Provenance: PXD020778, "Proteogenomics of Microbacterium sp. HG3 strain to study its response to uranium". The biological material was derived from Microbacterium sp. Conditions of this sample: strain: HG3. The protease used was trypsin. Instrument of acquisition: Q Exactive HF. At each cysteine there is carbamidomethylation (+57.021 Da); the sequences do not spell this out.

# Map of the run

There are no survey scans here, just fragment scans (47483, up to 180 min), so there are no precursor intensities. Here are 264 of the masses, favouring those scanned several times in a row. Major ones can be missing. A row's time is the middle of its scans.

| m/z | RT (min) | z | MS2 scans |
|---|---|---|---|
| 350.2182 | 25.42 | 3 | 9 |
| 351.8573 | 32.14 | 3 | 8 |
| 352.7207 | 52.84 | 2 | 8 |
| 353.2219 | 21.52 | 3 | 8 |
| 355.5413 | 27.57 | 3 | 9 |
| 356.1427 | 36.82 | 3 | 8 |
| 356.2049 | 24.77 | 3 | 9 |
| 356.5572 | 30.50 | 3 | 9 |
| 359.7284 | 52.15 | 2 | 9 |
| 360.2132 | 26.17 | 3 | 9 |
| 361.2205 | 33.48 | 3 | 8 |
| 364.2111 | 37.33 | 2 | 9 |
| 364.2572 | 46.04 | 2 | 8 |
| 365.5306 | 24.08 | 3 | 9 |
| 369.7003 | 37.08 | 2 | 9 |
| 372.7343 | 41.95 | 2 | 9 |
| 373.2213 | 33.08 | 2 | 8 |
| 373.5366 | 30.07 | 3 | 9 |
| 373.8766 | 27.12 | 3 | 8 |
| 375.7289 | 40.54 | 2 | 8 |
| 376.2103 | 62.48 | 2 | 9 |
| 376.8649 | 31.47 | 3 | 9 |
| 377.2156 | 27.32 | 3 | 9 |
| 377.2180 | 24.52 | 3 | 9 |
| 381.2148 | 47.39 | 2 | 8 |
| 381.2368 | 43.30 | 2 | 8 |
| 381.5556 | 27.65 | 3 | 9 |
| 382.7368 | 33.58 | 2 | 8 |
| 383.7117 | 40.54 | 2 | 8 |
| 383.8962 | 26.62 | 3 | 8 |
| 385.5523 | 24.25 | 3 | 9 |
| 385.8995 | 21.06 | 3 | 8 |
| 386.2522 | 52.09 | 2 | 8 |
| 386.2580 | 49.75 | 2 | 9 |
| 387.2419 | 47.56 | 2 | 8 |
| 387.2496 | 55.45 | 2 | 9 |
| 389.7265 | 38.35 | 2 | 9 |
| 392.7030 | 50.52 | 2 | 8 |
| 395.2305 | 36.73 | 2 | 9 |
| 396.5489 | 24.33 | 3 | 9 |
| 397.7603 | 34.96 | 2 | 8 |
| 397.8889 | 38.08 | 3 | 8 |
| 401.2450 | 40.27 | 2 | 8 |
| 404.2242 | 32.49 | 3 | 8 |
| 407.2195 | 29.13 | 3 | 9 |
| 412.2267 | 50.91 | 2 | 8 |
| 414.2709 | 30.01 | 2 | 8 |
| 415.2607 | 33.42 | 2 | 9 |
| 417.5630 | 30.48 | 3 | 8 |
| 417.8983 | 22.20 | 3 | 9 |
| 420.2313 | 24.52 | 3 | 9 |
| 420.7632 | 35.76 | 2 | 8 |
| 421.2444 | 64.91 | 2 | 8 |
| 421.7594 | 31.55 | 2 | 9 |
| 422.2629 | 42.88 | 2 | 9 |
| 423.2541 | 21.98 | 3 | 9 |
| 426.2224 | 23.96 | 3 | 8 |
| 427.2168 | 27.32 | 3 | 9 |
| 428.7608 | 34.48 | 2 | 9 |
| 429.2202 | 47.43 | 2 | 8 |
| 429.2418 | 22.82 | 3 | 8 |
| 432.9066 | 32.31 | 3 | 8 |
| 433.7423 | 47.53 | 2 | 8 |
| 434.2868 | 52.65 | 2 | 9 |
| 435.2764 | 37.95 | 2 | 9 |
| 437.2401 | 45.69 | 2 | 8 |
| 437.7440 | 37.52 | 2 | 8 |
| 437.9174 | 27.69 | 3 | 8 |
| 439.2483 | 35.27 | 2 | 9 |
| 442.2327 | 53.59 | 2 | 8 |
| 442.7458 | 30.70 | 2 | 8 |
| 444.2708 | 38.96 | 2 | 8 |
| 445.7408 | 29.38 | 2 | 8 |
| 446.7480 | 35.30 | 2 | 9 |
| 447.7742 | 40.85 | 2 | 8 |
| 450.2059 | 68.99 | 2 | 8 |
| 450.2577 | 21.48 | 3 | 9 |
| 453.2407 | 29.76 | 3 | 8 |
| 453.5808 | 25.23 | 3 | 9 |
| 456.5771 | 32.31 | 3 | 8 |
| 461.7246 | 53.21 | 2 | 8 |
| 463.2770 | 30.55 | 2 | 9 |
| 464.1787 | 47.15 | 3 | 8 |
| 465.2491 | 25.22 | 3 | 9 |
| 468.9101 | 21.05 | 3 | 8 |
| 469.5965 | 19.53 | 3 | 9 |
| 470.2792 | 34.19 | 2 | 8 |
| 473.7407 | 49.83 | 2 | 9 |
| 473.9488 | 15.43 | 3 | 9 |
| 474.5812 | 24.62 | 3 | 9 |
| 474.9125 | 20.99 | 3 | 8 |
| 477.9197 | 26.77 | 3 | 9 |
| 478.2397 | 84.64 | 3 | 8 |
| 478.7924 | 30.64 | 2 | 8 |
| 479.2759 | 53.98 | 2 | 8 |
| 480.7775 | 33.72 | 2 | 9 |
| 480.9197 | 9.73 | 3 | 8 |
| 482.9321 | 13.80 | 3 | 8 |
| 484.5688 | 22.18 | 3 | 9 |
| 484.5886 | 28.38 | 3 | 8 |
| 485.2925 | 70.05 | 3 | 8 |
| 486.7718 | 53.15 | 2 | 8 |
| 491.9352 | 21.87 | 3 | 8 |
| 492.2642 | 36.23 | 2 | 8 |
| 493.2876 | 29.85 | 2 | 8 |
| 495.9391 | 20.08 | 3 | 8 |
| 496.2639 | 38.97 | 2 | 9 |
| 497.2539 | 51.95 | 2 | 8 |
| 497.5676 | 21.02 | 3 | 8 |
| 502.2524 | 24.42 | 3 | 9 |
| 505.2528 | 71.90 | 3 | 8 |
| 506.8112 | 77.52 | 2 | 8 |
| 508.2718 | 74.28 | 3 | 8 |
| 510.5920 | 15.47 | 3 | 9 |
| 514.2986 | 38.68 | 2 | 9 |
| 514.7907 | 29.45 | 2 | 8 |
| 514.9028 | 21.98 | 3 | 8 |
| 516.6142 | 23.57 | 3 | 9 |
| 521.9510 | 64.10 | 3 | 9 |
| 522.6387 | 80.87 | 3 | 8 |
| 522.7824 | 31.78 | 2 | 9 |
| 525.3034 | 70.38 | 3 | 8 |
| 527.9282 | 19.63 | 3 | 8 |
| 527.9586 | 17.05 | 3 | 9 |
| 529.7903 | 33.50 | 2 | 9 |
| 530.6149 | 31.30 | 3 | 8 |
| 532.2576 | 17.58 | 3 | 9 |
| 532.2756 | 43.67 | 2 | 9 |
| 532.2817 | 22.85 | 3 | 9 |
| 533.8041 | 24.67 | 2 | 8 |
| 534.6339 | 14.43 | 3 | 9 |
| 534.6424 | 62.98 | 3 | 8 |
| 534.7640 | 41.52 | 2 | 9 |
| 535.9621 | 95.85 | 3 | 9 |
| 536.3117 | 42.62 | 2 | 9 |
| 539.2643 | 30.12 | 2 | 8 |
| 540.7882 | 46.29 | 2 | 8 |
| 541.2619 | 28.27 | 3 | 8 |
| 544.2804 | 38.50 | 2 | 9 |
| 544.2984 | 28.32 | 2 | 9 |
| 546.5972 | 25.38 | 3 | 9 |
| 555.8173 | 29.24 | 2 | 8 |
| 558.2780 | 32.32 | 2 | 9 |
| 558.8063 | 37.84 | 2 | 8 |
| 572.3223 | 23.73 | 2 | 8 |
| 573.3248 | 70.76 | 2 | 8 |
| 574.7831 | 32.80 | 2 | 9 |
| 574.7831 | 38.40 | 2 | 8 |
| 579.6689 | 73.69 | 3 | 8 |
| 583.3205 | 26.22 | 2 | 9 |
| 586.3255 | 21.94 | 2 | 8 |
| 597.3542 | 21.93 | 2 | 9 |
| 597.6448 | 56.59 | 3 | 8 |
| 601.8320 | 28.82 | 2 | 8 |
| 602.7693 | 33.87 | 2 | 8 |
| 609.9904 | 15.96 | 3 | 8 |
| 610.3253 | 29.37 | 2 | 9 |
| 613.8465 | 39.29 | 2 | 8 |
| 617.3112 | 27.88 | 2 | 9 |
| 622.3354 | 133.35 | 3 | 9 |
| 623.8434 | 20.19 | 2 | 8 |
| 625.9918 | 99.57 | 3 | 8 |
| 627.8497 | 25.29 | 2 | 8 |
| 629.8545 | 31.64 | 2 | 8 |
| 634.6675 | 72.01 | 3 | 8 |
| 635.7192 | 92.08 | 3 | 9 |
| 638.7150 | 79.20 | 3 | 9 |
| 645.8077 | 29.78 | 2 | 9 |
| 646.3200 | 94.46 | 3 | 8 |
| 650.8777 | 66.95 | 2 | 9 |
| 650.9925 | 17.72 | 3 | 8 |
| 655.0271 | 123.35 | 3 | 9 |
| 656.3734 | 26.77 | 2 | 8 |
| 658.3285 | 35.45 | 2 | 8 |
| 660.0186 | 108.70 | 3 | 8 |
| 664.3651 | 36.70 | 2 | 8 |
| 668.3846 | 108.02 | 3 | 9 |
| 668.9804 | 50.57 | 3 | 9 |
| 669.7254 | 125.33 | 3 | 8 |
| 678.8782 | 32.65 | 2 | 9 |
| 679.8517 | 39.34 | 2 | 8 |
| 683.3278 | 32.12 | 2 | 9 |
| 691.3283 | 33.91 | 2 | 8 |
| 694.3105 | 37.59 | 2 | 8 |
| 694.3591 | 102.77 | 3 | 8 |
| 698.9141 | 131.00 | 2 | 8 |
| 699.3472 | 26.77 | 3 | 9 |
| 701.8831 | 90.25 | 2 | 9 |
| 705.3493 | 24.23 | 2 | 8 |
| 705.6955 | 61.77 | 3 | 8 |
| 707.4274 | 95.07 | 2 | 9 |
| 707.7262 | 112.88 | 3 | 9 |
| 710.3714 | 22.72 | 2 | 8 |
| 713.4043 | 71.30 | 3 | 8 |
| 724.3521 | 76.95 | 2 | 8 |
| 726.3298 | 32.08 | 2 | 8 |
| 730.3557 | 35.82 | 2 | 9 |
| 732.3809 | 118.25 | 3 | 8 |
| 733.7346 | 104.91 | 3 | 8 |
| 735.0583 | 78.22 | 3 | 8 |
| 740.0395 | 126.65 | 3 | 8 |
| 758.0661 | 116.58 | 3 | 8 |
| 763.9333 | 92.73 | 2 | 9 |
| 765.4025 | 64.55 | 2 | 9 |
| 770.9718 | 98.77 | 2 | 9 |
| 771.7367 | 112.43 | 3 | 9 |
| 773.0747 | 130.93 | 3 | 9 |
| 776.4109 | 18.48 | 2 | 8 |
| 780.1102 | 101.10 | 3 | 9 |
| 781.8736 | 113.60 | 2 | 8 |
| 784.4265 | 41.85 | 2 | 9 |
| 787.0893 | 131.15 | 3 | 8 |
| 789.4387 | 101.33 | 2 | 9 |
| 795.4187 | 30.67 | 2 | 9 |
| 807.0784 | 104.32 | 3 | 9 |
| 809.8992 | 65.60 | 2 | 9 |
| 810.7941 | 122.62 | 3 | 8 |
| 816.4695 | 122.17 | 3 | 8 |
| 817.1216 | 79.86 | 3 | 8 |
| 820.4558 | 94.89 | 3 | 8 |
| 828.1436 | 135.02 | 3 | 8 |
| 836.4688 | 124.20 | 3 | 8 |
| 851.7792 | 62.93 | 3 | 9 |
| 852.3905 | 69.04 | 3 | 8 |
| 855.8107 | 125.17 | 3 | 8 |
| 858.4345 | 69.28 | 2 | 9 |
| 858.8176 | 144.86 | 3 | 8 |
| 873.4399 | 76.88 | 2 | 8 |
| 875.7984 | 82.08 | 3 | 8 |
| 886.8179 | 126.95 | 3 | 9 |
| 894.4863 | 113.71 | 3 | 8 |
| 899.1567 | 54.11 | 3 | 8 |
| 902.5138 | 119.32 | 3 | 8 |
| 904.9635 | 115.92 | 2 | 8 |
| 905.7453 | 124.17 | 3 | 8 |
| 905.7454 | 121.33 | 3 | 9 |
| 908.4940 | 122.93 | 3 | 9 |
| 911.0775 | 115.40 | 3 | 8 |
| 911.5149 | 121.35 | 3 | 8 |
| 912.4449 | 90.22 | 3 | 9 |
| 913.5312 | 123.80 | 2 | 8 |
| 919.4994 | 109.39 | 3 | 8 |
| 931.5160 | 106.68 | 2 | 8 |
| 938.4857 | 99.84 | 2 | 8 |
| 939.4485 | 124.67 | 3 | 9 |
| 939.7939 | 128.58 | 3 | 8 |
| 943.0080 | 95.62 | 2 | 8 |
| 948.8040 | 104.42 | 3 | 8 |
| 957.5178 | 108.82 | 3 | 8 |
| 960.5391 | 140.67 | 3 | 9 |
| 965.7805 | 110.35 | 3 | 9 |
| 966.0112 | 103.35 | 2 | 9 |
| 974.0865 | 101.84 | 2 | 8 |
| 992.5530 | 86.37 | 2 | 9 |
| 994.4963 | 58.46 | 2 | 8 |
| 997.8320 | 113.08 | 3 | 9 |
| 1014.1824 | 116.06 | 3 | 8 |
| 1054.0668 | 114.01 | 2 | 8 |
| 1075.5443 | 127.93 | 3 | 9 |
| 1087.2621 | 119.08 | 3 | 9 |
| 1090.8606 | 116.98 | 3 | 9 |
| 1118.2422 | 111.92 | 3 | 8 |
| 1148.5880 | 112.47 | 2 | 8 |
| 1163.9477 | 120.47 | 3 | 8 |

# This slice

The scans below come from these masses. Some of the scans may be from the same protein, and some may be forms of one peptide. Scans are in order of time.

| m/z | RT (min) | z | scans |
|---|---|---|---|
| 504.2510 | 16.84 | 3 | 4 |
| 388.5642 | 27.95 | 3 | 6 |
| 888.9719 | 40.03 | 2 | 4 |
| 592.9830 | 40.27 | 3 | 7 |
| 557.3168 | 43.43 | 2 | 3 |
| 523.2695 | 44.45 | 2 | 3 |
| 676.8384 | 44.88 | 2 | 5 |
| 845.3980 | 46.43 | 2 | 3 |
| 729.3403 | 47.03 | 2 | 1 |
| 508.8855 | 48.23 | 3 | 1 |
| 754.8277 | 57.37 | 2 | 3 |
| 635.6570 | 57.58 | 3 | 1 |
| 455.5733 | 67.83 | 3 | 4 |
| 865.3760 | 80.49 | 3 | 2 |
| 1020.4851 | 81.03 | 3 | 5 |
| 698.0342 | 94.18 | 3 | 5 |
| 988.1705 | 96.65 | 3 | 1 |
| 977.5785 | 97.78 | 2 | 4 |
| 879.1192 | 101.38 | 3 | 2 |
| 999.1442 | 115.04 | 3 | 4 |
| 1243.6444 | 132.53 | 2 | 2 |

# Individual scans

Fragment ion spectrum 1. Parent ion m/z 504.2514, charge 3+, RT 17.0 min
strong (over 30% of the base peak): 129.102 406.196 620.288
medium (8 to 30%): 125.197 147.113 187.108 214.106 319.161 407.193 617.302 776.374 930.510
Best hit: QFKETTGVDVSGDK
Conf.: 90%
Fragment annotation: y1 = 147.113 | y3 = 319.161 | y4 = 406.196 | y6 = 620.288 | y8 = 776.374 | y1-H2O = 129.102 | int(VS) = 187.108

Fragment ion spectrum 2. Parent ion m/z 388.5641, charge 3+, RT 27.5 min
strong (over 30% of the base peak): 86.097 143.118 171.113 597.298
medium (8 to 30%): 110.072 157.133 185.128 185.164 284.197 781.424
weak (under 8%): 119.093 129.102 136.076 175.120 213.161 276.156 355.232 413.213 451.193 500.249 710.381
Best hit: VAVIAIPSHEK
Conf.: 99%
Fragment annotation: y2 = 276.156 | y3 = 413.213 | y4 = 500.249 | y5 = 597.298 | y6 = 710.381 | y7 = 781.424 | b2 = 171.113 | y1-H2O = 129.102 | a2 = 143.118 | int(IA-CO) = 157.133 | int(IA) = 185.128 | int(VI-CO) = 185.164 | int(VI) = 213.161 | int(AVI) = 284.197 | int(AVIA) = 355.232 | int(PSHE) = 451.193 | immonium L/I = 86.097 | immonium H = 110.072

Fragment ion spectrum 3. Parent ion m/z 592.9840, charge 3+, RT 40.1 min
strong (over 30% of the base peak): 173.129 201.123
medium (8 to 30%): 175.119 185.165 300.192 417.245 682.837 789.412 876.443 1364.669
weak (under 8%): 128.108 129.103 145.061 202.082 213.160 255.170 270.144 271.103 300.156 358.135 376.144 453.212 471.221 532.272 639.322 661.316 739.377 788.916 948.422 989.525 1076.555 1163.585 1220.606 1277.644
Best hit: SIVISGGSSLSKEDIER
Conf.: 99%
Fragment annotation: y1 = 175.119 | y3 = 417.245 | y4 = 532.272 | y5 = 661.316 | y6 = 789.412 | y7 = 876.443 | y8 = 989.525 | y9 = 1076.555 | y10 = 1163.585 | y11 = 1220.606 | y12 = 1277.644 | y12(2+) = 639.322 | y13 = 1364.669 | y13(2+) = 682.837 | y14(2+) = 739.377 | y15(2+) = 788.916 | b2 = 201.123 | b3 = 300.192 | a2 = 173.129 | int(SG) = 145.061 | int(IV-CO) = 185.165 | int(SGG) = 202.082 | int(IV) = 213.160

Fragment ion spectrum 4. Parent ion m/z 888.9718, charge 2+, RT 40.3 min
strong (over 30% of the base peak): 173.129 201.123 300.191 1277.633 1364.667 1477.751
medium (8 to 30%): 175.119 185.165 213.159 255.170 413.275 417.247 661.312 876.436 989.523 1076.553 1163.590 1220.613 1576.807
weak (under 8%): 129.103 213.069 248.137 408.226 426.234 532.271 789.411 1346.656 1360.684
The same neutral mass as scan 3, in a different charge state and at about the same time. Recurring here: scan 3's y6, y7, y8, y9, y10, y11, y12 and y13.
Best hit: SIVISGGSSLSKEDIER
Conf.: 99%
Fragment annotation: y1 = 175.119 | y3 = 417.247 | y4 = 532.271 | y5 = 661.312 | y6 = 789.411 | y7 = 876.436 | y8 = 989.523 | y9 = 1076.553 | y10 = 1163.590 | y11 = 1220.613 | y12 = 1277.633 | y13 = 1364.667 | y14 = 1477.751 | y15 = 1576.807 | b2 = 201.123 | b3 = 300.191 | b4 = 413.275 | b14 = 1360.684 | y13-H2O = 1346.656 | a2 = 173.129 | int(IV-CO) = 185.165 | int(IV) = 213.159

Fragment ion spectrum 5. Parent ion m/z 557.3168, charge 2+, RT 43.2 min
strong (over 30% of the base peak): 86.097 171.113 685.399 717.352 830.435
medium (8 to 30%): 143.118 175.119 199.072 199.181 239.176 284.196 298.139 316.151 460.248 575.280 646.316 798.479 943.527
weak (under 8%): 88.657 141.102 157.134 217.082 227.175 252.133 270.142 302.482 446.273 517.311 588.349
Best hit: VAILAADGVER
Conf.: 99%
Fragment annotation: y1 = 175.119 | y4 = 460.248 | y5 = 575.280 | y6 = 646.316 | y7 = 717.352 | y8 = 830.435 | y9 = 943.527 | b2 = 171.113 | b3 = 284.196 | a2 = 143.118 | int(IL-CO) = 199.181 | int(IL) = 227.175 | immonium L/I = 86.097
Likely also present: ESVLPAAVTAR/2 at m/z 557.32, with b2 = 217.082 | b3 = 316.151 | y4 = 446.273 | y5 = 517.311 | y6 = 588.349 | y7 = 685.399 | y8 = 798.479

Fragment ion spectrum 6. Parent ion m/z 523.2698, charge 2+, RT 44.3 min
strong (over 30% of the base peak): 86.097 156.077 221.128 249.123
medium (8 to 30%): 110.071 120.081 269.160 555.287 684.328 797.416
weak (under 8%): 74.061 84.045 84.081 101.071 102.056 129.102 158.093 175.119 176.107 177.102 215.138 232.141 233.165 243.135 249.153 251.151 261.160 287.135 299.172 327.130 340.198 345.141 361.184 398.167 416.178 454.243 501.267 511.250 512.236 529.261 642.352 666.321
Best hit: TFIETNALH
Conf.: 99%
Fragment annotation: y1 = 156.077 | y2 = 269.160 | y3 = 340.198 | y4 = 454.243 | y5 = 555.287 | y6 = 684.328 | y7 = 797.416 | b2 = 249.123 | y2-H2O = 251.151 | y6-H2O = 666.321 | a1 = 74.061 | a2 = 221.128 | int(IE-CO) = 215.138 | int(FI-CO) = 233.165 | int(IE) = 243.135 | int(FI) = 261.160 | int(TNA) = 287.135 | int(NAL) = 299.172 | int(ETN-H2O) = 327.130 | int(ETN) = 345.141 | int(ETNA) = 416.178 | immonium E-H2O = 84.045 | immonium L/I = 86.097 | immonium E = 102.056 | immonium H = 110.071 | immonium F = 120.081

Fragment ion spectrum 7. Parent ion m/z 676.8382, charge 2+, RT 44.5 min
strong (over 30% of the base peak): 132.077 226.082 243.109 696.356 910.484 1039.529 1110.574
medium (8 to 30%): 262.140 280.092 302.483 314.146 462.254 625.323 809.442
Best hit: NQAETLAYSIDK
Conf.: 99%
Fragment annotation: y2 = 262.140 | y4 = 462.254 | y5 = 625.323 | y6 = 696.356 | y7 = 809.442 | y8 = 910.484 | y9 = 1039.529 | y10 = 1110.574 | b2 = 243.109 | b3 = 314.146 | b2-NH3 = 226.082

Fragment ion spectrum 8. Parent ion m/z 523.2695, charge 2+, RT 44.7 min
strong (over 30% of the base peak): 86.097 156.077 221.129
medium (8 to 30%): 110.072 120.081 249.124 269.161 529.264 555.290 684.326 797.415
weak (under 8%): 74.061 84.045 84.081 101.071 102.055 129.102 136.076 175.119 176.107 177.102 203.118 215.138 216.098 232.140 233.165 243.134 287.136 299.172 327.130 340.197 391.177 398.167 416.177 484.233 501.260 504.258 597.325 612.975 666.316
Same precursor as scan 6 and at about the same time. Shared peaks include that scan's b2, y1, y2, y3, y5, y6 and y7.
Best hit: TFIETNALH
Conf.: 99%
Fragment annotation: y1 = 156.077 | y2 = 269.161 | y3 = 340.197 | y5 = 555.290 | y6 = 684.326 | y7 = 797.415 | b2 = 249.124 | y6-H2O = 666.316 | a1 = 74.061 | a2 = 221.129 | int(IE-CO) = 215.138 | int(TN) = 216.098 | int(IE) = 243.134 | int(TNA) = 287.136 | int(NAL) = 299.172 | int(ETNA) = 416.177 | immonium E-H2O = 84.045 | immonium L/I = 86.097 | immonium E = 102.055 | immonium H = 110.072 | immonium F = 120.081

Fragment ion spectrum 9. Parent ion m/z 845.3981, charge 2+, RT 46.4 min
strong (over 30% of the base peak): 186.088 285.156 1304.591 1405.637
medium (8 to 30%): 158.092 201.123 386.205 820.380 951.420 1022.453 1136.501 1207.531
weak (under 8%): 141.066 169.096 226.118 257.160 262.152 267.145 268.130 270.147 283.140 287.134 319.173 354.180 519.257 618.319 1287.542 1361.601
Best hit: NAVTPANAMSDVAESGR
Conf.: 99%
Fragment annotation: y3 = 319.173 | y5 = 519.257 | y6 = 618.319 | y8 = 820.380 | y9 = 951.420 | y10 = 1022.453 | y11 = 1136.501 | y12 = 1207.531 | y13 = 1304.591 | y14 = 1405.637 | b2 = 186.088 | b3 = 285.156 | b4 = 386.205 | b3-H2O = 267.145 | b3-NH3 = 268.130 | a2 = 158.092 | a3 = 257.160 | int(PA) = 169.096 | int(VT) = 201.123 | int(TPA) = 270.147 | int(PAN) = 283.140

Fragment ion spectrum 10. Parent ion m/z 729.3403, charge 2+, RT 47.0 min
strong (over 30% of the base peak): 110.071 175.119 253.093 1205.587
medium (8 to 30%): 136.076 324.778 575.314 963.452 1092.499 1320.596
Best hit: HDLEAMADAVTER
Conf.: 99%
Fragment annotation: y1 = 175.119 | y5 = 575.314 | y9 = 963.452 | y10 = 1092.499 | y11 = 1205.587 | b2 = 253.093 | immonium H = 110.071

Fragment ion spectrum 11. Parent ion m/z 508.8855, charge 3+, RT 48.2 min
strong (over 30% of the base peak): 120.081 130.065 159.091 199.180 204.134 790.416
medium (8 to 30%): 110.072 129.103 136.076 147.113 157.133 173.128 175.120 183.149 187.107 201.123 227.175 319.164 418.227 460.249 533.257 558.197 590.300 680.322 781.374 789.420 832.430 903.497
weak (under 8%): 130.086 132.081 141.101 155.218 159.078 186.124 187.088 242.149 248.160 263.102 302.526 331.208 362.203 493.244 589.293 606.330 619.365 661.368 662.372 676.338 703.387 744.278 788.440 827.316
Best hit: HM[Oxidation]GTDWTFDVDGK
Conf.: 99%
Fragment annotation: y1 = 147.113 | y2 = 204.134 | y3 = 319.164 | y4 = 418.227 | y5 = 533.257 | y6 = 680.322 | y7 = 781.374 | b5 = 558.197 | b6 = 744.278 | y1-H2O = 129.103 | y1-NH3 = 130.086 | y2-H2O = 186.124 | y2-NH3 = 187.107 | b7-H2O = 827.316 | immonium H = 110.072 | immonium F = 120.081 | immonium W = 159.091

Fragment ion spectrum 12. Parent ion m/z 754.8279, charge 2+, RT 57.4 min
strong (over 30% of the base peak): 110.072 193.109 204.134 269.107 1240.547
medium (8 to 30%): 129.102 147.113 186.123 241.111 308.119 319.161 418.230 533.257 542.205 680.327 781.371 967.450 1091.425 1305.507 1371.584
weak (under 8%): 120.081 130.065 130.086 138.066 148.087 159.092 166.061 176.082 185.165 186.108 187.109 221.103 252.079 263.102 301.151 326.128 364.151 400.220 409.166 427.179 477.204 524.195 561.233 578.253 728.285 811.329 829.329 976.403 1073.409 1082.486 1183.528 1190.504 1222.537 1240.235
Relative to scan 11, this peptide measures about 15.99 Da lighter. The peaks in common include scan 11's y1, y2, y3, y4, y5, y6 and y7. Shifted by that mass: scan 11's b5 to 542.205, b6 to 728.285.
Best hit: HMGTDWTFDVDGK
Conf.: 99%
Fragment annotation: y1 = 147.113 | y2 = 204.134 | y3 = 319.161 | y4 = 418.230 | y5 = 533.257 | y6 = 680.327 | y7 = 781.371 | y8 = 967.450 | y9 = 1082.486 | y10 = 1183.528 | y11 = 1240.547 | y12 = 1371.584 | b2 = 269.107 | b3 = 326.128 | b4 = 427.179 | b5 = 542.205 | b6 = 728.285 | b7 = 829.329 | b8 = 976.403 | b9 = 1091.425 | b10 = 1190.504 | b11 = 1305.507 | y1-H2O = 129.102 | y1-NH3 = 130.086 | y2-H2O = 186.123 | y2-NH3 = 187.109 | y3-H2O = 301.151 | y4-H2O = 400.220 | y11-H2O = 1222.537 | b3-H2O = 308.119 | b4-H2O = 409.166 | b5-H2O = 524.195 | b7-H2O = 811.329 | b9-H2O = 1073.409 | a2 = 241.111 | int(FD) = 263.102 | int(TFD) = 364.151 | immonium H = 110.072 | immonium F = 120.081 | immonium W = 159.092

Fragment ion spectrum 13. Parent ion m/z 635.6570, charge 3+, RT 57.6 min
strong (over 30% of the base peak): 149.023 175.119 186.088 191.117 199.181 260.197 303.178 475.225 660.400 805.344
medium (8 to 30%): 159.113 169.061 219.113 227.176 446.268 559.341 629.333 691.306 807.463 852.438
Best hit: LLSGTTVTEVVNTDGDQR
Conf.: 90%
Fragment annotation: y1 = 175.119 | y2 = 303.178 | y4 = 475.225 | y6 = 691.306 | y7 = 805.344 | b2 = 227.176 | a2 = 199.181

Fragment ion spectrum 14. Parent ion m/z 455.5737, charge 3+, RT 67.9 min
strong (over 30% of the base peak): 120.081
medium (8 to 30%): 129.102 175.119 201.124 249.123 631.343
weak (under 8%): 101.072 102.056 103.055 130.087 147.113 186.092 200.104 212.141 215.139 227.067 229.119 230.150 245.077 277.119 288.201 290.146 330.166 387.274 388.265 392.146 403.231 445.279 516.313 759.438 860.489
Best hit: FEDLTKDLLDR
Conf.: 99%
Fragment annotation: y1 = 175.119 | y2 = 290.146 | y3 = 403.231 | y4 = 516.313 | y5 = 631.343 | y6 = 759.438 | y7 = 860.489 | b2 = 277.119 | b3 = 392.146 | a2 = 249.123 | int(DL-CO) = 201.124 | int(TK-H2O) = 212.141 | int(LT) = 215.139 | int(ED-H2O) = 227.067 | int(DL) = 229.119 | int(TK) = 230.150 | int(ED) = 245.077 | int(DLT) = 330.166 | immonium E = 102.056 | immonium F = 120.081

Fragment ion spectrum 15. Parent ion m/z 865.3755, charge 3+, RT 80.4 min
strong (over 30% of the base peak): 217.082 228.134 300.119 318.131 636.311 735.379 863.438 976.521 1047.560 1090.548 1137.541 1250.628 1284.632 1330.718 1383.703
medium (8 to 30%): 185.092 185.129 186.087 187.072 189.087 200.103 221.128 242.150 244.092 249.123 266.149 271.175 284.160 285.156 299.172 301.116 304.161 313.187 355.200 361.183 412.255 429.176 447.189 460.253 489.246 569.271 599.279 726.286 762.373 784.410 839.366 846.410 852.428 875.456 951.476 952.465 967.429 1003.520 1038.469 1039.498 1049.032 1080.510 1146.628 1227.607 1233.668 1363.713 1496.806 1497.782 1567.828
Best hit: none found

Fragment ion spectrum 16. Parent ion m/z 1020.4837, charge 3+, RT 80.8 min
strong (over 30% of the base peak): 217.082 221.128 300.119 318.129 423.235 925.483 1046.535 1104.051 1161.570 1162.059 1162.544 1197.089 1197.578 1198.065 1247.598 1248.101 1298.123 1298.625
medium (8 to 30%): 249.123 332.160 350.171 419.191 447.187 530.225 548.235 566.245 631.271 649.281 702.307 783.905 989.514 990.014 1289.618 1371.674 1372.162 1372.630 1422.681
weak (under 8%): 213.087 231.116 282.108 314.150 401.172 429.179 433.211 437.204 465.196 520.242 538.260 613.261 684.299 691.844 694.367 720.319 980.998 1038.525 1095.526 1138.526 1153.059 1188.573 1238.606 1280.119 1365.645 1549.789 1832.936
Best hit: SETFTTADDNQPSVAIQVFQGERDFTR
Conf.: 99%
Fragment annotation: y3 = 423.235 | y4 = 538.260 | y5 = 694.367 | y11(2+) = 691.844 | y13(2+) = 783.905 | y16(2+) = 925.483 | y17(2+) = 989.514 | y18(2+) = 1046.535 | y19(2+) = 1104.051 | y20(2+) = 1161.570 | y21(2+) = 1197.089 | y22(2+) = 1247.598 | y23(2+) = 1298.123 | y24(2+) = 1371.674 | b2 = 217.082 | b3 = 318.129 | b4 = 465.196 | b5 = 566.245 | y4-H2O = 520.242 | y9-NH3 = 1138.526 | y11-NH3 = 1365.645 | y13-NH3 = 1549.789 | y16-NH3 = 1832.936 | y17-NH3(2+) = 980.998 | y19-NH3(2+) = 1095.526 | y20-NH3(2+) = 1153.059 | y21-NH3(2+) = 1188.573 | y22-H2O(2+) = 1238.606 | y23-NH3(2+) = 1289.618 | b3-H2O = 300.119 | b4-H2O = 447.187 | b5-H2O = 548.235 | b6-H2O = 649.281 | b7-H2O = 720.319 | a4 = 437.204 | int(TF-CO) = 221.128 | int(TF) = 249.123 | int(TFT-H2O) = 332.160 | int(TFT) = 350.171 | y17(2+) M+1 = 990.014 | y22(2+) M+1 = 1248.101 | y23(2+) M+1 = 1298.625

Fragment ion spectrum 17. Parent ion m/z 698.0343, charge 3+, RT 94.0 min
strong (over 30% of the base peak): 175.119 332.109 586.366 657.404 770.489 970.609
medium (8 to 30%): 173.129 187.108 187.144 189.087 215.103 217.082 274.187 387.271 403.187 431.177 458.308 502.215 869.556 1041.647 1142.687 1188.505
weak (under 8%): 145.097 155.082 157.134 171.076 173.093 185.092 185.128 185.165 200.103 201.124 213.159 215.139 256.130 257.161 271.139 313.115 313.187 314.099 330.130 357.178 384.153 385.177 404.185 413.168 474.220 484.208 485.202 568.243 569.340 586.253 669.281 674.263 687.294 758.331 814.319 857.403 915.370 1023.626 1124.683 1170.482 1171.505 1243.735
Best hit: GADVRTYAGGSAIDTAQLAVR
Conf.: 50%
Fragment annotation: y1 = 175.119 | y2 = 274.187 | y4 = 458.308 | y5 = 586.366 | y6 = 657.404 | y2-NH3 = 257.161 | y5-NH3 = 569.340 | int(AQL) = 313.187

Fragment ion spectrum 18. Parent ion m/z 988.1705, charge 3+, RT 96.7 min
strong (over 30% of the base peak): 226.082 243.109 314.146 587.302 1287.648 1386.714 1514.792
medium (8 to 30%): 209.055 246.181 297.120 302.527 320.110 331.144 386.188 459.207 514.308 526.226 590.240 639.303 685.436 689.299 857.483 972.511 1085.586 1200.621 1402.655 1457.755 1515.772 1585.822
Best hit: NQAETLAYSIDKLITENDDKLPEDVK
Conf.: 60%
Fragment annotation: y2 = 246.181 | y5 = 587.302 | y12 = 1402.655 | b2 = 243.109 | b3 = 314.146 | b2-NH3 = 226.082 | b3-NH3 = 297.120 | b5-H2O = 526.226 | b6-H2O = 639.303

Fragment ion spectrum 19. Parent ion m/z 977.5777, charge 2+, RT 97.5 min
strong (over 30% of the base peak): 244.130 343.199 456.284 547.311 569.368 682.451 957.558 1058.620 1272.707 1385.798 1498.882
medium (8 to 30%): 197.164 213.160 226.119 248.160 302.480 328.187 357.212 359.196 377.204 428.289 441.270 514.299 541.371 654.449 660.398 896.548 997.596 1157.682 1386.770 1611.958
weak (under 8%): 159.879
Best hit: KDVLLIDVTPLSLGIETK
Conf.: 99%
Fragment annotation: y2 = 248.160 | y3 = 377.204 | y5 = 547.311 | y6 = 660.398 | y9 = 957.558 | y10 = 1058.620 | y11 = 1157.682 | y12 = 1272.707 | y13 = 1385.798 | y14 = 1498.882 | y15 = 1611.958 | b2 = 244.130 | b3 = 343.199 | b4 = 456.284 | b5 = 569.368 | b6 = 682.451 | b8 = 896.548 | b9 = 997.596 | y3-H2O = 359.196 | b2-H2O = 226.119 | a4 = 428.289 | a5 = 541.371 | int(VL) = 213.160 | int(DVL) = 328.187 | int(DVLL) = 441.270

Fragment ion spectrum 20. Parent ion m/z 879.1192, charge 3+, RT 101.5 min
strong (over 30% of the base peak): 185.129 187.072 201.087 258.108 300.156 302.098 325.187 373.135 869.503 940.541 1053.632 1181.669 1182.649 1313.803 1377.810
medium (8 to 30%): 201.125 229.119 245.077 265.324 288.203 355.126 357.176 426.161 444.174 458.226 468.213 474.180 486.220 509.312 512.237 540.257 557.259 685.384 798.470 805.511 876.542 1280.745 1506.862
Best hit: ALDGEAVDESAAEPVQLAALM[Oxidation]HLLR
Conf.: 60%
Runners-up: ALDGEAVEESAGEPVQLAALM[Oxidation]HLLR (25%)
More than one sequence is compatible with the scan.
Fragment annotation, taking the likeliest candidate: y2 = 288.203 | y5 = 685.384 | y6 = 798.470 | y7 = 869.503 | y8 = 940.541 | y9 = 1053.632 | y10 = 1181.669 | y11 = 1280.745 | y12 = 1377.810 | y13 = 1506.862 | b2 = 185.129 | b3 = 300.156 | b4 = 357.176 | b5 = 486.220 | b6 = 557.259 | y7-CH4SO = 805.511 | y8-CH4SO = 876.542 | y12-CH4SO = 1313.803 | b5-H2O = 468.213 | a5 = 458.226 | int(GE) = 187.072 | int(EA) = 201.087 | int(LD-CO) = 201.125 | int(LD) = 229.119 | int(DE) = 245.077 | int(GEA) = 258.108 | int(DGE) = 302.098 | int(PVQ) = 325.187 | int(DGEA) = 373.135 | int(PVQLA) = 509.312

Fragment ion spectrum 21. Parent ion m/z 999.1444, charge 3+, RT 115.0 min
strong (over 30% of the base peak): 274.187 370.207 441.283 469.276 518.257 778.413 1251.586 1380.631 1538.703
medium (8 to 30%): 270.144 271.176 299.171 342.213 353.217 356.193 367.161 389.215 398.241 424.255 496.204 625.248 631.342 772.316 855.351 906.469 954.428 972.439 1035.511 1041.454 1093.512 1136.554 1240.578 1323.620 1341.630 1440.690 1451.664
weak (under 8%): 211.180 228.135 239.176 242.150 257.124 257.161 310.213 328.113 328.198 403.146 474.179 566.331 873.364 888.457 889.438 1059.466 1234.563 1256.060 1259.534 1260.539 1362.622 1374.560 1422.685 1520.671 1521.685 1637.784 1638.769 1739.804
Best hit: no reliable match

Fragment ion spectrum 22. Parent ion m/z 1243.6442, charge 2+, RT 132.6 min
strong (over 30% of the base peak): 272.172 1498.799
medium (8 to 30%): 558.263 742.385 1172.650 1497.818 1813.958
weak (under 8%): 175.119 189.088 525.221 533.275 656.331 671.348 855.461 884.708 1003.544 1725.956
Best hit: STVDGTLSDLPLDGLFIAIGNDPR
Conf.: 90%
Fragment annotation: y1 = 175.119 | y2 = 272.172 | y5 = 558.263 | y6 = 671.348 | y7 = 742.385 | y8 = 855.461 | y11 = 1172.650 | y14 = 1497.818 | b2 = 189.088 | b7-H2O = 656.331

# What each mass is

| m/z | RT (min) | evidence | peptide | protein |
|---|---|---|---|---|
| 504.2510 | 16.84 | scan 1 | QFKETTGVDVSGDK | Chaperone protein DnaK (A0A4Y4B644) |
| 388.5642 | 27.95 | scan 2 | VAVIAIPSHEK | - |
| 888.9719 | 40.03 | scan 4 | SIVISGGSSLSKEDIER | Chaperone protein DnaK (A0A4Y4B644) |
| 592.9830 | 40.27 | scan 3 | SIVISGGSSLSKEDIER | Chaperone protein DnaK (A0A4Y4B644) |
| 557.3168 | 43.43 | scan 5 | VAILAADGVER | - |
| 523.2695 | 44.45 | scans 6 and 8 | TFIETNALH | - |
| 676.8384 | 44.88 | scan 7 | NQAETLAYSIDK | Chaperone protein DnaK (A0A4Y4B644) |
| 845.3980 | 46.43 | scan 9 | NAVTPANAMSDVAESGR | - |
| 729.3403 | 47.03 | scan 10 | HDLEAMADAVTER | - |
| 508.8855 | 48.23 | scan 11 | HM[Oxidation]GTDWTFDVDGK | Chaperone protein DnaK (A0A4Y4B644) |
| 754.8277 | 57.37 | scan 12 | HMGTDWTFDVDGK | Chaperone protein DnaK (A0A4Y4B644) |
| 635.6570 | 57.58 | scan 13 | LLSGTTVTEVVNTDGDQR | ftsH |
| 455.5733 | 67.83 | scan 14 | FEDLTKDLLDR | Chaperone protein DnaK (A0A4Y4B644) |
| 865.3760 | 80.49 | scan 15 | unknown | - |
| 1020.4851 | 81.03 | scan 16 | SETFTTADDNQPSVAIQVFQGERDFTR | Chaperone protein DnaK (A0A4Y4B644) |
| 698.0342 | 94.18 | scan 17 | GADVRTYAGGSAIDTAQLAVR (uncertain) | - |
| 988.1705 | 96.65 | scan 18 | NQAETLAYSIDKLITENDDKLPEDVK (uncertain) | Chaperone protein DnaK (A0A4Y4B644), if the peptide is right |
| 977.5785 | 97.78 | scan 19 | KDVLLIDVTPLSLGIETK | Chaperone protein DnaK (A0A4Y4B644) |
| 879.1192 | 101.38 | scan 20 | ALDGEAVDESAAEPVQLAALM[Oxidation]HLLR (uncertain) | - |
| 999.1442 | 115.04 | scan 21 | unknown | - |
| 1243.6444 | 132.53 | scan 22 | STVDGTLSDLPLDGLFIAIGNDPR | - |

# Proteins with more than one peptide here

- Scans 1, 3, 4, 7, 11, 12, 14, 16 and 19: 7 peptides of Chaperone protein DnaK (dnaK_2, A0A4Y4B644, Microbacterium maritypicum). These scans cover residues 72-84, 219-232, 281-291, 363-380, 399-425, 474-490 and 513-524 of its 621 residues. Scan 18 may belong here too.